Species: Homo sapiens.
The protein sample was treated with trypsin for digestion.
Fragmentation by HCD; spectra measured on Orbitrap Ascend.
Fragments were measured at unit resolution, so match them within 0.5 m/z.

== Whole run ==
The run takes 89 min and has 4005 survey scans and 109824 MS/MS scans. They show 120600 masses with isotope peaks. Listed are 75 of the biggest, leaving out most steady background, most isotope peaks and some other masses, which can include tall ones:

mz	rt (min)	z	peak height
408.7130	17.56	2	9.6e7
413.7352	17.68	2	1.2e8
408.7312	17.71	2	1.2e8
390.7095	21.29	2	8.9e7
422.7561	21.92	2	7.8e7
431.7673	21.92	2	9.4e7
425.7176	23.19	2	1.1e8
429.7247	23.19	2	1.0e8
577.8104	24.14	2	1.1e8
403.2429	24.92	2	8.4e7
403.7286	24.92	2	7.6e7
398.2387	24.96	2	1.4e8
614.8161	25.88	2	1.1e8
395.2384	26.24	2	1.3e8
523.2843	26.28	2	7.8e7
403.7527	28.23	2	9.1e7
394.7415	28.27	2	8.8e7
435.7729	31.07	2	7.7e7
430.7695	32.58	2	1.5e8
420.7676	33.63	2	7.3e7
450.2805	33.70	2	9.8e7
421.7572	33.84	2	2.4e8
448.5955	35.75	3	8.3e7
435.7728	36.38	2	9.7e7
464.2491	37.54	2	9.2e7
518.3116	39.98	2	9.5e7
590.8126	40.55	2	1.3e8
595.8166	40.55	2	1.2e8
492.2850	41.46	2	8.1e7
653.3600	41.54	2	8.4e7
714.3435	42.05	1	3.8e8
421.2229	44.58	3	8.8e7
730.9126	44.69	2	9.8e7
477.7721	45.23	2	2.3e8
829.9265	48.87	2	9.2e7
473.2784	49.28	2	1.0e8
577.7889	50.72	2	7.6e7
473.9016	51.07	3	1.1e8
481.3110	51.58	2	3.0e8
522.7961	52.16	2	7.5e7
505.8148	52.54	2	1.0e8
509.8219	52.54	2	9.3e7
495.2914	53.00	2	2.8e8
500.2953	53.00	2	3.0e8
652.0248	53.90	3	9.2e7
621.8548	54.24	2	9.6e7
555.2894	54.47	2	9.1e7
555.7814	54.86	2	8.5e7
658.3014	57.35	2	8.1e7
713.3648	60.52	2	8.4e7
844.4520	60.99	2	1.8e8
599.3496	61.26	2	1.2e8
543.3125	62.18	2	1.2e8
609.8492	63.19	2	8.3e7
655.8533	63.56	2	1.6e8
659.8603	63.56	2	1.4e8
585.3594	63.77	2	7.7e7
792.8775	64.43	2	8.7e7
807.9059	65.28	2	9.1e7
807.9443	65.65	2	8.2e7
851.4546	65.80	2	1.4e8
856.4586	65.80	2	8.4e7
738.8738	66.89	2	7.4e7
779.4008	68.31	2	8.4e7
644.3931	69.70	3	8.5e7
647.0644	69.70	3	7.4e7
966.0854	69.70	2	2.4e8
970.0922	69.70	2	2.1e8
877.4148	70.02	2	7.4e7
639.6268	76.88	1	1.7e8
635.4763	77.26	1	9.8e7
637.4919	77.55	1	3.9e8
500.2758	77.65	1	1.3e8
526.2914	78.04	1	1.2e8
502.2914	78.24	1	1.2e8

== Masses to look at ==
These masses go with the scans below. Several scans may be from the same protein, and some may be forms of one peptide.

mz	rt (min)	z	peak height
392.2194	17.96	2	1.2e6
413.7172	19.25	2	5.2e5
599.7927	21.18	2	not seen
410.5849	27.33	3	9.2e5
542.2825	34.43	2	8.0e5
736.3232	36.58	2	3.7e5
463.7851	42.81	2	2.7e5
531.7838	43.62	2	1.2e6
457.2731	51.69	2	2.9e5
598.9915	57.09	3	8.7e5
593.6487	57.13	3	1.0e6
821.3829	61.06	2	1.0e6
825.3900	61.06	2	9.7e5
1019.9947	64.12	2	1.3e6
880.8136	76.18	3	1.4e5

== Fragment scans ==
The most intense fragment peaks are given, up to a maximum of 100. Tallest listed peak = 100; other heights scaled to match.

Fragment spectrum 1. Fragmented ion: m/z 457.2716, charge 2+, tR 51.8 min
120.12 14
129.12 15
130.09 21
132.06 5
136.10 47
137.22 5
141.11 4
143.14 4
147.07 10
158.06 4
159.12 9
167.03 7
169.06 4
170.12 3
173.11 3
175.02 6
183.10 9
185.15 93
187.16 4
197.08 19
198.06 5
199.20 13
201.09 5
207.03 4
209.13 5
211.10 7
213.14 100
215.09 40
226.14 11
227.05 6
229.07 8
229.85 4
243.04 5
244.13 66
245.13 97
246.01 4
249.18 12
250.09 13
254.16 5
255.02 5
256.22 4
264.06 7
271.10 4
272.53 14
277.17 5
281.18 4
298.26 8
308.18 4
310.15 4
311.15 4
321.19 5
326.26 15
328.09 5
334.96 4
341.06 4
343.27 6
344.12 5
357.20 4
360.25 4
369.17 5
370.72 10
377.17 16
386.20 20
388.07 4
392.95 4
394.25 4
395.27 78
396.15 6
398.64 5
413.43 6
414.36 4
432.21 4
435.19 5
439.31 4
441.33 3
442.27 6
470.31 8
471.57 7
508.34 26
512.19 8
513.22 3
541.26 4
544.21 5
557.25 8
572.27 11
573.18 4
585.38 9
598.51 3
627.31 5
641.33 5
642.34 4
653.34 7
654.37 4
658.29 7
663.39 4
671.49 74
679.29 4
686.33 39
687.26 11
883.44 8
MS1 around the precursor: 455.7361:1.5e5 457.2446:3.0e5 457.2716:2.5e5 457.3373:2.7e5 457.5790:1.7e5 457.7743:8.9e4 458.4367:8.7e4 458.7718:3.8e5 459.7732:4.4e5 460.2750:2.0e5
Assignment: EIYLPIR[Label:13C(6)15N(4)] (confidence 99%)
From: Inactive hydroxysteroid dehydrogenase-like protein 1 (HSDL1, Q3SXM5)
Assigned peaks: 185.15 [y1], 298.26 [y2], 395.27 [y3], 508.34 [y4], 671.49 [y5], 243.04 [b2], 377.17 [y3-H2O], 215.09 [a2], 136.10 [Y immonium], 396.15 [y3 iso1]

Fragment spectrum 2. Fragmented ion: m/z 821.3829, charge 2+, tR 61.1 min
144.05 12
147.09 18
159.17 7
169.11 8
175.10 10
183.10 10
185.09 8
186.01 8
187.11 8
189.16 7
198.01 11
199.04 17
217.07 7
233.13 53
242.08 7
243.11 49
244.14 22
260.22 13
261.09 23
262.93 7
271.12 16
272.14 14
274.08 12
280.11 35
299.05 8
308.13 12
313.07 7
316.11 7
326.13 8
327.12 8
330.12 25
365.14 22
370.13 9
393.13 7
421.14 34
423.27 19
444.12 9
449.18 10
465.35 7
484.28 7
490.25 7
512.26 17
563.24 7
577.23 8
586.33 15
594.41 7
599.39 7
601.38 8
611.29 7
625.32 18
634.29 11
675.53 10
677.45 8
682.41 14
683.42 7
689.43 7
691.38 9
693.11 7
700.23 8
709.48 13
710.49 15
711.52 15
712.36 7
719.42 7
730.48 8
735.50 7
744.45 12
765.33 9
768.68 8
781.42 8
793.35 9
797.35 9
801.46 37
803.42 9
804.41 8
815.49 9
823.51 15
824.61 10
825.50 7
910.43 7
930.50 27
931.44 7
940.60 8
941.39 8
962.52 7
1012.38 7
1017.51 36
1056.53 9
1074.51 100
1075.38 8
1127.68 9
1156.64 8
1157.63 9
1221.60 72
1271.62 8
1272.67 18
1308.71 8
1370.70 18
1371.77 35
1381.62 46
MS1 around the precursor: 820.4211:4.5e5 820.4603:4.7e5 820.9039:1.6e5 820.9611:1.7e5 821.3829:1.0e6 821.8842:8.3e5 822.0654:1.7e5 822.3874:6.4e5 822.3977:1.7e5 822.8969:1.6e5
Assignment: FLC[Carbamidomethyl]FGSEGGTYYIK (confidence 99%)
From: RNA-binding protein RO60 (RO60, P10155)
Assigned peaks: 147.09 [y1], 260.22 [y2], 423.27 [y3], 586.33 [y4], 744.45 [y6], 801.46 [y7], 930.50 [y8], 1017.51 [y9], 1074.51 [y10], 1221.60 [y11], 611.29 [y11(2+)], 1381.62 [y12], 691.38 [y12(2+)], 261.09 [b2], 421.14 [b3], 625.32 [b5], 712.36 [b6], 243.11 [b2-H2O], 233.13 [a2], 393.13 [a3], 1056.53 [b10 or y10-H2O], 931.44 [y8 iso1], 1075.38 [y10 iso1]

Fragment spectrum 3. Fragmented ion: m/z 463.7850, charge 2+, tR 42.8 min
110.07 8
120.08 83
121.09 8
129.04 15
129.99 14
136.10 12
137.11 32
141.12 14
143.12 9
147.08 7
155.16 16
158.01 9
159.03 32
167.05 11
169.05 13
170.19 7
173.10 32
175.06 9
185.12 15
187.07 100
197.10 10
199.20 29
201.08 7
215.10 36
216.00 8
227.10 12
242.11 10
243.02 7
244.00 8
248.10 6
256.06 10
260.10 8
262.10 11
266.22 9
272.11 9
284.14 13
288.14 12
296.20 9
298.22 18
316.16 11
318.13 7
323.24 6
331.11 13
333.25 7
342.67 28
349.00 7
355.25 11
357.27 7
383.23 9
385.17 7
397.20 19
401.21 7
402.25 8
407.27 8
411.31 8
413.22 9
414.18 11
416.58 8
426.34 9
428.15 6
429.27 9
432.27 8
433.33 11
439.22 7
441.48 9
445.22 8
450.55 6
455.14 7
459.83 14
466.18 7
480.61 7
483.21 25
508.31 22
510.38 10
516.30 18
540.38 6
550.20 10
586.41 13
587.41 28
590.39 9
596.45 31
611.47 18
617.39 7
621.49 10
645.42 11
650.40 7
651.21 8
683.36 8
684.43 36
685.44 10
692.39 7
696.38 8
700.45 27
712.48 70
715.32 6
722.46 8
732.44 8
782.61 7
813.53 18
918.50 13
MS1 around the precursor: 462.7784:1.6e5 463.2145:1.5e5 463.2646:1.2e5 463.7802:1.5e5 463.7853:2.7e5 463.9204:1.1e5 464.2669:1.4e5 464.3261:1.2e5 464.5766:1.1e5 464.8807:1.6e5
Assignment: TLTTLLEK[Label:13C(6)15N(2)] (confidence 99%)
From: Exocyst complex component 8 (EXOC8, Q8IYI6)
Assigned peaks: 155.16 [y1], 284.14 [y2], 397.20 [y3], 510.38 [y4], 611.47 [y5], 712.48 [y6], 215.10 [b2], 316.16 [b3], 137.11 [y1-H2O], 266.22 [y2-H2O], 197.10 [b2-H2O], 298.22 [b3-H2O], 187.07 [a2], 288.14 [a3]

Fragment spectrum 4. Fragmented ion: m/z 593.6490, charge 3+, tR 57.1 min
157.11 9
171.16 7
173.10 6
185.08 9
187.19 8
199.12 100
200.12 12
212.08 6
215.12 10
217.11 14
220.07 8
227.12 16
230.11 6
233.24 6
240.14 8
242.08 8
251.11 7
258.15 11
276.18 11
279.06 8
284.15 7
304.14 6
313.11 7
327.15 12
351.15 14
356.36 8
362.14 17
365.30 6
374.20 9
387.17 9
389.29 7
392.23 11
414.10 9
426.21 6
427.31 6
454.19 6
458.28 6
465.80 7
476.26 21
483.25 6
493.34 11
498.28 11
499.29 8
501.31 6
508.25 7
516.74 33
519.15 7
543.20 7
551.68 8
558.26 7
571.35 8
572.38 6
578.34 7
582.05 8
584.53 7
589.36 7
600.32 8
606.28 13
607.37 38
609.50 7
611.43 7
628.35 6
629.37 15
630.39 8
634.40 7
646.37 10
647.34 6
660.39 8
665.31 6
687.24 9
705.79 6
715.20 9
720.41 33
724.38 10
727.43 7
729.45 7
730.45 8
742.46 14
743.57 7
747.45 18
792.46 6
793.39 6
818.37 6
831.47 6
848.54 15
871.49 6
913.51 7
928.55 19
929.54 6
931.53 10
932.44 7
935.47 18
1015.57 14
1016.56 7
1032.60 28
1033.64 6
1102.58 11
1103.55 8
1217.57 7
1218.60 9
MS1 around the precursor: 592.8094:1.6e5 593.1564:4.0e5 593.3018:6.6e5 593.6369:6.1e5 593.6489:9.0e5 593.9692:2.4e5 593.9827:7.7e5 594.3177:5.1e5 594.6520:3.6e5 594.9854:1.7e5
Assignment: FKEQLTPSQIMSLEK (confidence 99%)
From: Transcription factor A, mitochondrial (TFAM, Q00059)
Assigned peaks: 389.29 [y3], 476.26 [y4], 607.37 [y5], 720.41 [y6], 848.54 [y7], 935.47 [y8], 1032.60 [y9], 516.74 [y9(2+)], 646.37 [b5], 747.45 [b6], 374.20 [b6(2+)], 931.53 [b8], 458.28 [y4-H2O], 589.36 [y5-H2O], 831.47 [y7-NH3], 1015.57 [y9-NH3], 387.17 [b3-H2O], 628.35 [b5-H2O], 629.37 [b5-NH3], 729.45 [b6-H2O], 730.45 [b6-NH3], 913.51 [b8-H2O], 258.15 [b2-H2O or y2-H2O], 276.18 [y2 or b2], 630.39 [b5-NH3 iso1], 932.44 [b8 iso1], 1016.56 [y9-NH3 iso1], 1033.64 [y9 iso1]

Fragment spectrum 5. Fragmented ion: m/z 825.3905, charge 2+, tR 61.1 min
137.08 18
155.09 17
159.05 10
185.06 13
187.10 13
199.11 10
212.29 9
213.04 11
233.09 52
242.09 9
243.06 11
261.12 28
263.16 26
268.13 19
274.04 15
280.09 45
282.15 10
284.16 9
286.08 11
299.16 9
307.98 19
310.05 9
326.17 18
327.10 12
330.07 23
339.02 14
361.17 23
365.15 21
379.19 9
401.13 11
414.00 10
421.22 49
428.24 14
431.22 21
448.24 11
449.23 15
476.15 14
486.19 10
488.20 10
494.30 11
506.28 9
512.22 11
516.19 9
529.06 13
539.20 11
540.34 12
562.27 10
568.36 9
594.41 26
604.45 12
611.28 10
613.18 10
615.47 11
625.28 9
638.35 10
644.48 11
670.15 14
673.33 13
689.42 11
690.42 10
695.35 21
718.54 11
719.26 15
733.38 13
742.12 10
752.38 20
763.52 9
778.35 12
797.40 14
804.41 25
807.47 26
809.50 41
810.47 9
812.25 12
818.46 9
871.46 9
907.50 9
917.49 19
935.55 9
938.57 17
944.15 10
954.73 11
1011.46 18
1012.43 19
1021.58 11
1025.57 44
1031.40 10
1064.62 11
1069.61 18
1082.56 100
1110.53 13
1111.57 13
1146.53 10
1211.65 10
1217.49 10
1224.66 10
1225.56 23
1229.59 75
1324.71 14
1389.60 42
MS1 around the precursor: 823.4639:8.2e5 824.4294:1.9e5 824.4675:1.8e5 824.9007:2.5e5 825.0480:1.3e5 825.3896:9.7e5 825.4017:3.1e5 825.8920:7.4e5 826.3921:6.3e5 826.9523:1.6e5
Compared with scan 2, this peptide measures about 8.02 Da heavier. The peaks in common include that scan's b2, b3 and b5. Moved by the same mass: scan 2's y1 to 155.09, y2 to 268.13, y3 to 431.22, y4 to 594.41, y6 to 752.38.
Assignment: FLC[Carbamidomethyl]FGSEGGTYYIK[Label:13C(6)15N(2)] (confidence 99%)
From: RNA-binding protein RO60 (RO60, P10155)
Assigned peaks: 155.09 [y1], 268.13 [y2], 431.22 [y3], 594.41 [y4], 695.35 [y5], 752.38 [y6], 809.50 [y7], 938.57 [y8], 1025.57 [y9], 1082.56 [y10], 1229.59 [y11], 615.47 [y11(2+)], 1389.60 [y12], 261.12 [b2], 421.22 [b3], 568.36 [b4], 625.28 [b5], 137.08 [y1-H2O], 243.06 [b2-H2O], 233.09 [a2], 540.34 [a4], 810.47 [y7 iso1]

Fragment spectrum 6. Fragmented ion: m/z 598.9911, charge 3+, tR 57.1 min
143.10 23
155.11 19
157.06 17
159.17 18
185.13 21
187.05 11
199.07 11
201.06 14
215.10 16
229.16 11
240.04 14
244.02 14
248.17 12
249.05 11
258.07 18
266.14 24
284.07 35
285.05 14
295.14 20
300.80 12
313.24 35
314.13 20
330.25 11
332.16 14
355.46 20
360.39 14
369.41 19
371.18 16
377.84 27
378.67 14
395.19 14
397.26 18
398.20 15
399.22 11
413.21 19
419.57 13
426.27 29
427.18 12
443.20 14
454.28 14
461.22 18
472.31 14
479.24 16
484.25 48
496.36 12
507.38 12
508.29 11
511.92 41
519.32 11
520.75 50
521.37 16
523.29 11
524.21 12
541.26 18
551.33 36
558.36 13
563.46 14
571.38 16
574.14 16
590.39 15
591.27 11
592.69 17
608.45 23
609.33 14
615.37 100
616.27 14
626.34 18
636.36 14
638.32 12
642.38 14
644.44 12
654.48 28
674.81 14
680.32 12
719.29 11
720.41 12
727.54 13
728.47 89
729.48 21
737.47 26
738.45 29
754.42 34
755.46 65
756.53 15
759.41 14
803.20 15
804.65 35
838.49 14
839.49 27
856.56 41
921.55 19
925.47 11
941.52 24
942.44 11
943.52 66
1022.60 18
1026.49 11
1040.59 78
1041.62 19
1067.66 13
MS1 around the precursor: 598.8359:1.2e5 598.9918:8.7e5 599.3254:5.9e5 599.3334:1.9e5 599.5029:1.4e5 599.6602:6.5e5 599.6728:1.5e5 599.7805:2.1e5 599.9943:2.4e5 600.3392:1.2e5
Assignment: FK[Label:13C(6)15N(2)]EQLTPSQIMSLEK[Label:13C(6)15N(2)] (confidence 99%)
From: Transcription factor A, mitochondrial (TFAM, Q00059)
Assigned peaks: 155.11 [y1], 397.26 [y3], 484.25 [y4], 615.37 [y5], 728.47 [y6], 856.56 [y7], 943.52 [y8], 472.31 [y8(2+)], 1040.59 [y9], 520.75 [y9(2+)], 571.38 [y10(2+)], 413.21 [b3], 541.26 [b4], 654.48 [b5], 755.46 [b6], 1067.66 [b9], 511.92 [y9-H2O(2+)], 523.29 [b4-H2O], 636.36 [b5-H2O], 737.47 [b6-H2O], 738.45 [b6-NH3], 921.55 [b8-H2O], 284.07 [y2 or b2], 616.27 [y5 iso1], 729.48 [y6 iso1], 1041.62 [y9 iso1]

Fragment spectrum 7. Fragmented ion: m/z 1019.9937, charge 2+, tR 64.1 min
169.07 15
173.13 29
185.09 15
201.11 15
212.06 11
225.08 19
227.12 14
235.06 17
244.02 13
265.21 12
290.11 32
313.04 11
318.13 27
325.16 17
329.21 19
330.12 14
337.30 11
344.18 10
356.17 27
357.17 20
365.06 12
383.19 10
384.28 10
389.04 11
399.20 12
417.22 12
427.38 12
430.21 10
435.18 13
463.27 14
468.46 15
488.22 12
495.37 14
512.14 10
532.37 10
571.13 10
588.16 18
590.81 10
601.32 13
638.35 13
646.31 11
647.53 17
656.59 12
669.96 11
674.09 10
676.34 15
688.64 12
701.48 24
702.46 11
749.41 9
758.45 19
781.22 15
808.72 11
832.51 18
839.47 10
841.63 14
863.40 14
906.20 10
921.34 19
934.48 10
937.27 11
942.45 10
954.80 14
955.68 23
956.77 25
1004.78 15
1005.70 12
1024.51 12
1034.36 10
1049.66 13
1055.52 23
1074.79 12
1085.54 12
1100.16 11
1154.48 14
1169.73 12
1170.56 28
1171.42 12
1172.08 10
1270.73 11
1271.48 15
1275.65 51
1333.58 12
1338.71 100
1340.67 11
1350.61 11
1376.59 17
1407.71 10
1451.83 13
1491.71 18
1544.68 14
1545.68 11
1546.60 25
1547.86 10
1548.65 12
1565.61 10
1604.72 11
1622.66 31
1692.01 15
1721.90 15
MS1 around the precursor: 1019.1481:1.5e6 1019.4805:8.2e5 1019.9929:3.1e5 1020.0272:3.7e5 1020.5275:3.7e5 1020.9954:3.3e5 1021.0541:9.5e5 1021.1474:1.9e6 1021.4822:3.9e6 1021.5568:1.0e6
Assignment: SIFSLDTPEQYQEAFQK[Label:13C(6)15N(2)] (confidence 90%)
From: Gem-associated protein 5 (GEMIN5, Q8TEQ6)
Assigned peaks: 430.21 [y3], 758.45 [y6], 921.34 [y7], 1049.66 [y8], 1275.65 [y10], 638.35 [y10(2+)], 1376.59 [y11], 1491.71 [y12], 1604.72 [y13], 201.11 [b2], 435.18 [b4], 265.21 [y2-H2O], 417.22 [b4-H2O], 173.13 [a2]

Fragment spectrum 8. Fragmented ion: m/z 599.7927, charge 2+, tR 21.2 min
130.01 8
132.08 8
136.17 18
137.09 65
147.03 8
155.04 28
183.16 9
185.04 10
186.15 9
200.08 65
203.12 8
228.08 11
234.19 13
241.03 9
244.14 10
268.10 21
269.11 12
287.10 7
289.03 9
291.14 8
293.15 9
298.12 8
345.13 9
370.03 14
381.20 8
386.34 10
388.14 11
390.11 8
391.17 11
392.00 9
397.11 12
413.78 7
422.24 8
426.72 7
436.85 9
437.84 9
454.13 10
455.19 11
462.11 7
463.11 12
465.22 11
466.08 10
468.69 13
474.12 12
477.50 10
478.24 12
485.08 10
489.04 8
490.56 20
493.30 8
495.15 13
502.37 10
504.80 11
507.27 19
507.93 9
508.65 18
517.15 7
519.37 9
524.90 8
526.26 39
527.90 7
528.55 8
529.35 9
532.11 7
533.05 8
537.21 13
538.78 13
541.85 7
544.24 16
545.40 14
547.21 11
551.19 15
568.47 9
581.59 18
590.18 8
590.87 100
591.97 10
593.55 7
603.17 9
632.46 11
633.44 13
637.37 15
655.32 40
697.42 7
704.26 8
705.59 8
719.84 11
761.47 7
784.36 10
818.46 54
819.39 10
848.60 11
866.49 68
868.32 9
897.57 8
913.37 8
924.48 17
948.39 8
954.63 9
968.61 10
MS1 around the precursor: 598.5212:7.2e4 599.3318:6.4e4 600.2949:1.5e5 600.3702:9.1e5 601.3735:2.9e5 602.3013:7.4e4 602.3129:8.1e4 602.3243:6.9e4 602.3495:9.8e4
Assignment: EDK[Label:13C(6)15N(2)]YEEEIK[Label:13C(6)15N(2)] (confidence 99%)
From: Tropomyosin alpha-4 chain (TPM4, P67936) (or a close relative)
Assigned peaks: 155.04 [y1], 268.10 [y2], 397.11 [y3], 526.26 [y4], 655.32 [y5], 818.46 [y6], 954.63 [y7], 381.20 [b3], 544.24 [b4], 137.09 [y1-H2O], 913.37 [b7-H2O], 590.87 [precursor-H2O(2+)], 136.17 [Y immonium], 819.39 [y6 iso1]

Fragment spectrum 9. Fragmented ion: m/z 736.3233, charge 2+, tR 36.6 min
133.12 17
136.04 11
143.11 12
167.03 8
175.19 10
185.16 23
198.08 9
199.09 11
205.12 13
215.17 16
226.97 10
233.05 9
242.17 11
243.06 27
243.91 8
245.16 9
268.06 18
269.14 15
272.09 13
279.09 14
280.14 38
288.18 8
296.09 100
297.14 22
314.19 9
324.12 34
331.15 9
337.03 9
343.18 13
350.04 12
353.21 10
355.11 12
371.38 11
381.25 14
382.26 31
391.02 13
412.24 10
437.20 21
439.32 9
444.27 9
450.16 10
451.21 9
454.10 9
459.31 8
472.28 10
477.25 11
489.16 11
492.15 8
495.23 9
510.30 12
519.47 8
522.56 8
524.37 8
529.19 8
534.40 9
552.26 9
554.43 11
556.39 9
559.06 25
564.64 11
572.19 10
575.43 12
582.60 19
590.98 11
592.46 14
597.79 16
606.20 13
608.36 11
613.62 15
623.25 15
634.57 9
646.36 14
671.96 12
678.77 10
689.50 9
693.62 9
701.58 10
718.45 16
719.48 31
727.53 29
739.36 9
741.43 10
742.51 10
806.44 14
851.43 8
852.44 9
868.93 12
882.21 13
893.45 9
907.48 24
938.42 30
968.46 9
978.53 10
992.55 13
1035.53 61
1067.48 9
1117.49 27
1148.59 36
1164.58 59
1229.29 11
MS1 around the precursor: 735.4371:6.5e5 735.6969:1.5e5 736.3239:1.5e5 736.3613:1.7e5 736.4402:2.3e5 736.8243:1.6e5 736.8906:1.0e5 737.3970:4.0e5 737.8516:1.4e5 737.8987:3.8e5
Assignment: C[Carbamidomethyl]YLGATC[Carbamidomethyl]AYDAAK[Label:13C(6)15N(2)] (confidence 99%)
From: Gem-associated protein 5 (GEMIN5, Q8TEQ6)
Assigned peaks: 412.24 [y4], 646.36 [y6], 806.44 [y7], 907.48 [y8], 978.53 [y9], 1035.53 [y10], 1148.59 [y11], 324.12 [b2], 437.20 [b3], 133.12 [a1], 296.09 [a2], 727.53 [precursor-H2O(2+)], 136.04 [Y immonium]

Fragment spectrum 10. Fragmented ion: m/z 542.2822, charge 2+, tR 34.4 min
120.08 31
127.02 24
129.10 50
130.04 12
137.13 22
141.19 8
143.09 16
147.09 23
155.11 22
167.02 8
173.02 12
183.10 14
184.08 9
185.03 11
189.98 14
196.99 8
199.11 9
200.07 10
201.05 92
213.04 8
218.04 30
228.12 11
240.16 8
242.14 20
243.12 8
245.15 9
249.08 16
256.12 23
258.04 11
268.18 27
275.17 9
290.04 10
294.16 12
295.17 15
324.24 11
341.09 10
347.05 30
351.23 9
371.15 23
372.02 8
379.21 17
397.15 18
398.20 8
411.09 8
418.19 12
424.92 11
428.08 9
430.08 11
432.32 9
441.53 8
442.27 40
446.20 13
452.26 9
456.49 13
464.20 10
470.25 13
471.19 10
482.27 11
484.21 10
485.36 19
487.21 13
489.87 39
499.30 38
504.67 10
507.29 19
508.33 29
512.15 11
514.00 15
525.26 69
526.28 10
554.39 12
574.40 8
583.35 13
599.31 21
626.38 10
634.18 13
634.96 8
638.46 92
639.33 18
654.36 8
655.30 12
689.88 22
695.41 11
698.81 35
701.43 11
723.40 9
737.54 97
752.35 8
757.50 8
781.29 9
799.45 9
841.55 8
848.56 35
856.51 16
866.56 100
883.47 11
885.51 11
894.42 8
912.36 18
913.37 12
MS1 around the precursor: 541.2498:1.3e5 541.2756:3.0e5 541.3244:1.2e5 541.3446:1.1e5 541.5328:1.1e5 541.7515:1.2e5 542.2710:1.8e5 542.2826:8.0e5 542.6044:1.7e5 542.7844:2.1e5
Assignment: GC[Carbamidomethyl]EVIQEIK[Label:13C(6)15N(2)] (confidence 99%)
From: RNA-binding protein RO60 (RO60, P10155)
Assigned peaks: 155.11 [y1], 268.18 [y2], 397.15 [y3], 525.26 [y4], 638.46 [y5], 737.54 [y6], 866.56 [y7], 218.04 [b2], 347.05 [b3], 446.20 [b4], 137.13 [y1-H2O], 379.21 [y3-H2O], 507.29 [y4-H2O], 200.07 [b2-H2O], 912.36 [b8-NH3], 189.98 [a2], 526.28 [y4 iso1], 639.33 [y5 iso1], 913.37 [b8-NH3 iso1]

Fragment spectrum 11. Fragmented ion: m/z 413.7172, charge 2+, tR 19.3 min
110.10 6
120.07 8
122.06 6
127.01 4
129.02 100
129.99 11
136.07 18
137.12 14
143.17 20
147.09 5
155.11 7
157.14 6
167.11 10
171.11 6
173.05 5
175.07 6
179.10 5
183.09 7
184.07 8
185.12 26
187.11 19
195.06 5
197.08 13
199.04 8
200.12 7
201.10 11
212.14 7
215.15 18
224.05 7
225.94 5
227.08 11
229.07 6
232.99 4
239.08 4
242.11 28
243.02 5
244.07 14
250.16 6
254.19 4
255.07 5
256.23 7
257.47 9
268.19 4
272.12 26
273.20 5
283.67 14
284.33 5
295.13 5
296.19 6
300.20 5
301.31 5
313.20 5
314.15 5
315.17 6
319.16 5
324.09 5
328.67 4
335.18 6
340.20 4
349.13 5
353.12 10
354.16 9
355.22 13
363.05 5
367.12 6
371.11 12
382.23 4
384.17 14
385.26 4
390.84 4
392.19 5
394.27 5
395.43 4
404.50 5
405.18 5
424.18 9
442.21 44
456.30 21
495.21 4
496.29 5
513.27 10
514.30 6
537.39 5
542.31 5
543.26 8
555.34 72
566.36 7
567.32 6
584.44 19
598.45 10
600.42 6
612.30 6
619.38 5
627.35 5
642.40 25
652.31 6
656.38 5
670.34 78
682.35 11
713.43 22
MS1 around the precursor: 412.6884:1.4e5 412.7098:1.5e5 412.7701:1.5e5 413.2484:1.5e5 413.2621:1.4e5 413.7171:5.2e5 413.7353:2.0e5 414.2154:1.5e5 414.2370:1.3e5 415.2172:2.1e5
Assignment: EPGSATVR[Label:13C(6)15N(4)] (confidence 99%)
From: Kinesin-like protein KIF6 (KIF6, Q6ZMV9)
Assigned peaks: 185.12 [y1], 385.26 [y3], 456.30 [y4], 272.12 [y5(2+)], 600.42 [y6], 227.08 [b2], 371.11 [b4], 442.21 [b5], 642.40 [b7], 167.11 [y1-H2O], 353.12 [b4-H2O], 424.18 [b5-H2O], 199.04 [a2]

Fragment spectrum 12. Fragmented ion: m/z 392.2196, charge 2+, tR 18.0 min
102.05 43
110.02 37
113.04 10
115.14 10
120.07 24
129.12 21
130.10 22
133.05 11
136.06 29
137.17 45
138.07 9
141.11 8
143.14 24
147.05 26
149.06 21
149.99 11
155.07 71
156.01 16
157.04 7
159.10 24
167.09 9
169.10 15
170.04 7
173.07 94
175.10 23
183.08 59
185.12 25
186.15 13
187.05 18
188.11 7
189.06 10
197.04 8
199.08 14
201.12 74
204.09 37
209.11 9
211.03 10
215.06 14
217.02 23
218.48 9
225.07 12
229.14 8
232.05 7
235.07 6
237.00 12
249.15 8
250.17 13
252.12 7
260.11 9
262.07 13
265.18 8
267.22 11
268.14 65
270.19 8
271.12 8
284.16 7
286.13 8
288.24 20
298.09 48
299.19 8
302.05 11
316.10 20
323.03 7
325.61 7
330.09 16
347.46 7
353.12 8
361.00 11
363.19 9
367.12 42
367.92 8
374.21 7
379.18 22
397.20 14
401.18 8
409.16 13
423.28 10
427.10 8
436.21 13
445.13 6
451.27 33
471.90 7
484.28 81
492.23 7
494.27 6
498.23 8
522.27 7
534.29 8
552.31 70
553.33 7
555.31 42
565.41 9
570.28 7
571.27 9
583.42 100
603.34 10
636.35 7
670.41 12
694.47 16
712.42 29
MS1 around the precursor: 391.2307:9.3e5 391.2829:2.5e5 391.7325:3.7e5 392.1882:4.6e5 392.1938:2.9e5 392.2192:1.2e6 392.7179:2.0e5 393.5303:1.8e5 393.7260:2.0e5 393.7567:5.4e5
Assignment: AEVSELK[Label:13C(6)15N(2)] (confidence 99%)
From: Tropomyosin alpha-4 chain (TPM4, P67936) (or a close relative)
Assigned peaks: 155.07 [y1], 268.14 [y2], 397.20 [y3], 484.28 [y4], 583.42 [y5], 712.42 [y6], 201.12 [b2], 137.17 [y1-H2O], 250.17 [y2-H2O], 183.08 [b2-H2O], 498.23 [b5-H2O], 173.07 [a2]

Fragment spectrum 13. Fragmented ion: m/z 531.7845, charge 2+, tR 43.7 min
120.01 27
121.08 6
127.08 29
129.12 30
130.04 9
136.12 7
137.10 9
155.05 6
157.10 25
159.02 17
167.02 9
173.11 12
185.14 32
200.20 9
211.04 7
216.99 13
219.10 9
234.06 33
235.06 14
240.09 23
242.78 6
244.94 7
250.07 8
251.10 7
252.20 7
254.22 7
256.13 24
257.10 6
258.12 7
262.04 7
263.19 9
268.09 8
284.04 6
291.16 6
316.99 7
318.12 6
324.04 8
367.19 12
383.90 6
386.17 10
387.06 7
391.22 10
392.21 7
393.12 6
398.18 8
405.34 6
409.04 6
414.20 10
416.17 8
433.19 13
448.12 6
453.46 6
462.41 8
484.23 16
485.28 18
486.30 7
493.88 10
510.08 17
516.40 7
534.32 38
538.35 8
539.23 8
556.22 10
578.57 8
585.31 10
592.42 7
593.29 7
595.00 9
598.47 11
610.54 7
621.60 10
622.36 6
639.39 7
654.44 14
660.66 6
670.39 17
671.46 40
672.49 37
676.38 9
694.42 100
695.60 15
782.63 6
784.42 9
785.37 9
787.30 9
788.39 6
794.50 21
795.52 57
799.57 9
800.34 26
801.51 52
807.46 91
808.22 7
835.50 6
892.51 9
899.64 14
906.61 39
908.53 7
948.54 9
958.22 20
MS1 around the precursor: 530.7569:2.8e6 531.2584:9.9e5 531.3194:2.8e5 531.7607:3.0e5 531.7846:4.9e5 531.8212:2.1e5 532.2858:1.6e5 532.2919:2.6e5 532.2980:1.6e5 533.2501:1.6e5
Assignment: GVVLC[Carbamidomethyl]TFTR[Label:13C(6)15N(4)] (confidence 99%)
From: Small ribosomal subunit protein uS12m (MRPS12, O15235)
Assigned peaks: 185.14 [y1], 433.19 [y3], 534.32 [y4], 694.42 [y5], 807.46 [y6], 906.61 [y7], 157.10 [b2], 256.13 [b3], 416.17 [y3-NH3], 516.40 [y4-H2O], 676.38 [y5-H2O], 129.12 [a2], 120.01 [F immonium], 695.60 [y5 iso1]

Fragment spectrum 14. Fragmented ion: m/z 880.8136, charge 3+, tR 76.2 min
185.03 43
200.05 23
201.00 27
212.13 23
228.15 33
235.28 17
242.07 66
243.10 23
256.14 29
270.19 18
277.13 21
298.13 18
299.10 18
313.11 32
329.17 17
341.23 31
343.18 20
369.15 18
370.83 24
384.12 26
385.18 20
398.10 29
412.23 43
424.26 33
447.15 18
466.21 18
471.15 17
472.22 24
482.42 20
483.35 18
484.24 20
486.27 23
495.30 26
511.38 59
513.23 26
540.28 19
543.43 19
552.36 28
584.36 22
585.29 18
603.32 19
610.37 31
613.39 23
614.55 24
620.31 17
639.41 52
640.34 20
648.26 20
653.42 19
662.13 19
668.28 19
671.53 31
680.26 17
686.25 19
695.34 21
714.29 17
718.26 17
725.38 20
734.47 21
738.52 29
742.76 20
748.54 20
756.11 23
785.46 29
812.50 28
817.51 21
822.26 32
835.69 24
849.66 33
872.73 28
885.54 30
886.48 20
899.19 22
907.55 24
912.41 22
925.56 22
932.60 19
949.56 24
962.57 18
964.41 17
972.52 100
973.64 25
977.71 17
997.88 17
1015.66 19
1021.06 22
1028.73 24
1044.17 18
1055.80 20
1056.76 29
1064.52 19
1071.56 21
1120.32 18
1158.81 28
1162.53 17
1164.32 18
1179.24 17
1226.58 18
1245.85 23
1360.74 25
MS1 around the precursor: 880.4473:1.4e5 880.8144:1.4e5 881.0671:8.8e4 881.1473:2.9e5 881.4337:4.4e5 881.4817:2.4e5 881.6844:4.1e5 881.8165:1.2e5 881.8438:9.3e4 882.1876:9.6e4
Assignment: VLQAVVDSLQGGLDSSVSFVSQVLGK[Label:13C(6)15N(2)] (confidence 99%)
From: Telomere length regulation protein TEL2 homolog (TELO2, Q9Y4R8)
Assigned peaks: 212.13 [y2], 424.26 [y4], 552.36 [y5], 639.41 [y6], 738.52 [y7], 885.54 [y8], 972.52 [y9], 1071.56 [y10], 1245.85 [y12], 1360.74 [y13], 341.23 [b3], 412.23 [b4], 511.38 [b5], 610.37 [b6], 725.38 [b7], 812.50 [b8], 925.56 [b9], 907.55 [b9-H2O], 185.03 [a2], 313.11 [a3], 785.46 [b16(2+) or y16-H2O(2+)], 1158.81 [b23(2+) or y11], 640.34 [y6 iso1], 886.48 [y8 iso1], 973.64 [y9 iso1]

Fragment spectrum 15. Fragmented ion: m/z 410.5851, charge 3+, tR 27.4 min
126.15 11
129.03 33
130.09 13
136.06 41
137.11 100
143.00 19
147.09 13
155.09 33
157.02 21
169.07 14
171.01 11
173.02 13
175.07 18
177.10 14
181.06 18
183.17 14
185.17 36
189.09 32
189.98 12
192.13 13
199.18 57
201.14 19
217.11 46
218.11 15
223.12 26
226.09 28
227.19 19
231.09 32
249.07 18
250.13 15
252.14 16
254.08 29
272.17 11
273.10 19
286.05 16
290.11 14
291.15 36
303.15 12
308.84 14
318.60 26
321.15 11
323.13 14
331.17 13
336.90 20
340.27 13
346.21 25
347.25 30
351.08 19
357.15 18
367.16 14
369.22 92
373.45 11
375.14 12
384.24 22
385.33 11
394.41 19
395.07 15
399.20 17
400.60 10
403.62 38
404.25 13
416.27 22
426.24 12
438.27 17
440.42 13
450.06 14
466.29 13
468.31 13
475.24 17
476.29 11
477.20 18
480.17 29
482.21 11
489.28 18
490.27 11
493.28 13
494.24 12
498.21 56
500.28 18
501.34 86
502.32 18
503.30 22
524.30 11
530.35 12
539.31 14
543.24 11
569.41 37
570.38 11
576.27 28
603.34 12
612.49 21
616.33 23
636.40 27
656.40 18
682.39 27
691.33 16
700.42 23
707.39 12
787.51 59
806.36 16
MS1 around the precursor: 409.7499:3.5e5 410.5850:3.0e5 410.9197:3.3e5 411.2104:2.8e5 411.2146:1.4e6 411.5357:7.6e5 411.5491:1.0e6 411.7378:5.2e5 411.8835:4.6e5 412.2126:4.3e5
Assignment: LLSESAQPLK[Label:13C(6)15N(2)]K[Label:13C(6)15N(2)] (confidence 99%)
From: Thioredoxin-related transmembrane protein 1 (TMX1, Q9H3N1)
Assigned peaks: 155.09 [y1], 291.15 [y2], 404.25 [y3], 501.34 [y4], 700.42 [y6], 787.51 [y7], 394.41 [y7(2+)], 530.35 [b5], 137.11 [y1-H2O], 199.18 [a2]

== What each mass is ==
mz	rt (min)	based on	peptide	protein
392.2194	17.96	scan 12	AEVSELK[Label:13C(6)15N(2)]	TPM4 (or a close relative)
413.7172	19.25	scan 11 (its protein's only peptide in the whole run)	EPGSATVR[Label:13C(6)15N(4)]	KIF6 (rests on one peptide)
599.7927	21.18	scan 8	EDK[Label:13C(6)15N(2)]YEEEIK[Label:13C(6)15N(2)]	TPM4 (or a close relative)
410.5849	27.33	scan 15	LLSESAQPLK[Label:13C(6)15N(2)]K[Label:13C(6)15N(2)]	TMX1
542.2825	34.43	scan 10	GC[Carbamidomethyl]EVIQEIK[Label:13C(6)15N(2)]	RO60
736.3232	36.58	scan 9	C[Carbamidomethyl]YLGATC[Carbamidomethyl]AYDAAK[Label:13C(6)15N(2)]	GEMIN5
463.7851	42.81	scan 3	TLTTLLEK[Label:13C(6)15N(2)]	EXOC8
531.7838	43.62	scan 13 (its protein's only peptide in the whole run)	GVVLC[Carbamidomethyl]TFTR[Label:13C(6)15N(4)]	MRPS12 (rests on one peptide)
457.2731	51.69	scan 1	EIYLPIR[Label:13C(6)15N(4)]	HSDL1
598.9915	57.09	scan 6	FK[Label:13C(6)15N(2)]EQLTPSQIMSLEK[Label:13C(6)15N(2)]	TFAM
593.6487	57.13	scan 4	FKEQLTPSQIMSLEK	TFAM
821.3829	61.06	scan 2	FLC[Carbamidomethyl]FGSEGGTYYIK	RO60
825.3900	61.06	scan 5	FLC[Carbamidomethyl]FGSEGGTYYIK[Label:13C(6)15N(2)]	RO60
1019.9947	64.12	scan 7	SIFSLDTPEQYQEAFQK[Label:13C(6)15N(2)]	GEMIN5
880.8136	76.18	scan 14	VLQAVVDSLQGGLDSSVSFVSQVLGK[Label:13C(6)15N(2)]	TELO2

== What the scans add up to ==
- Scans 2, 5 and 10: 2 peptides of RNA-binding protein RO60 (RO60, P10155). These scans cover residues 36-49 and 70-78 of its 538 residues.
- Scans 7 and 9: 2 peptides of Gem-associated protein 5 (GEMIN5, Q8TEQ6). These scans cover residues 1045-1057 and 1166-1182 of its 1508 residues.
- Scans 8 and 12: 2 peptides of Tropomyosin alpha-4 chain (TPM4, P67936). These scans cover residues 147-153 and 182-190 of its 248 residues. Each could also come from a close relative.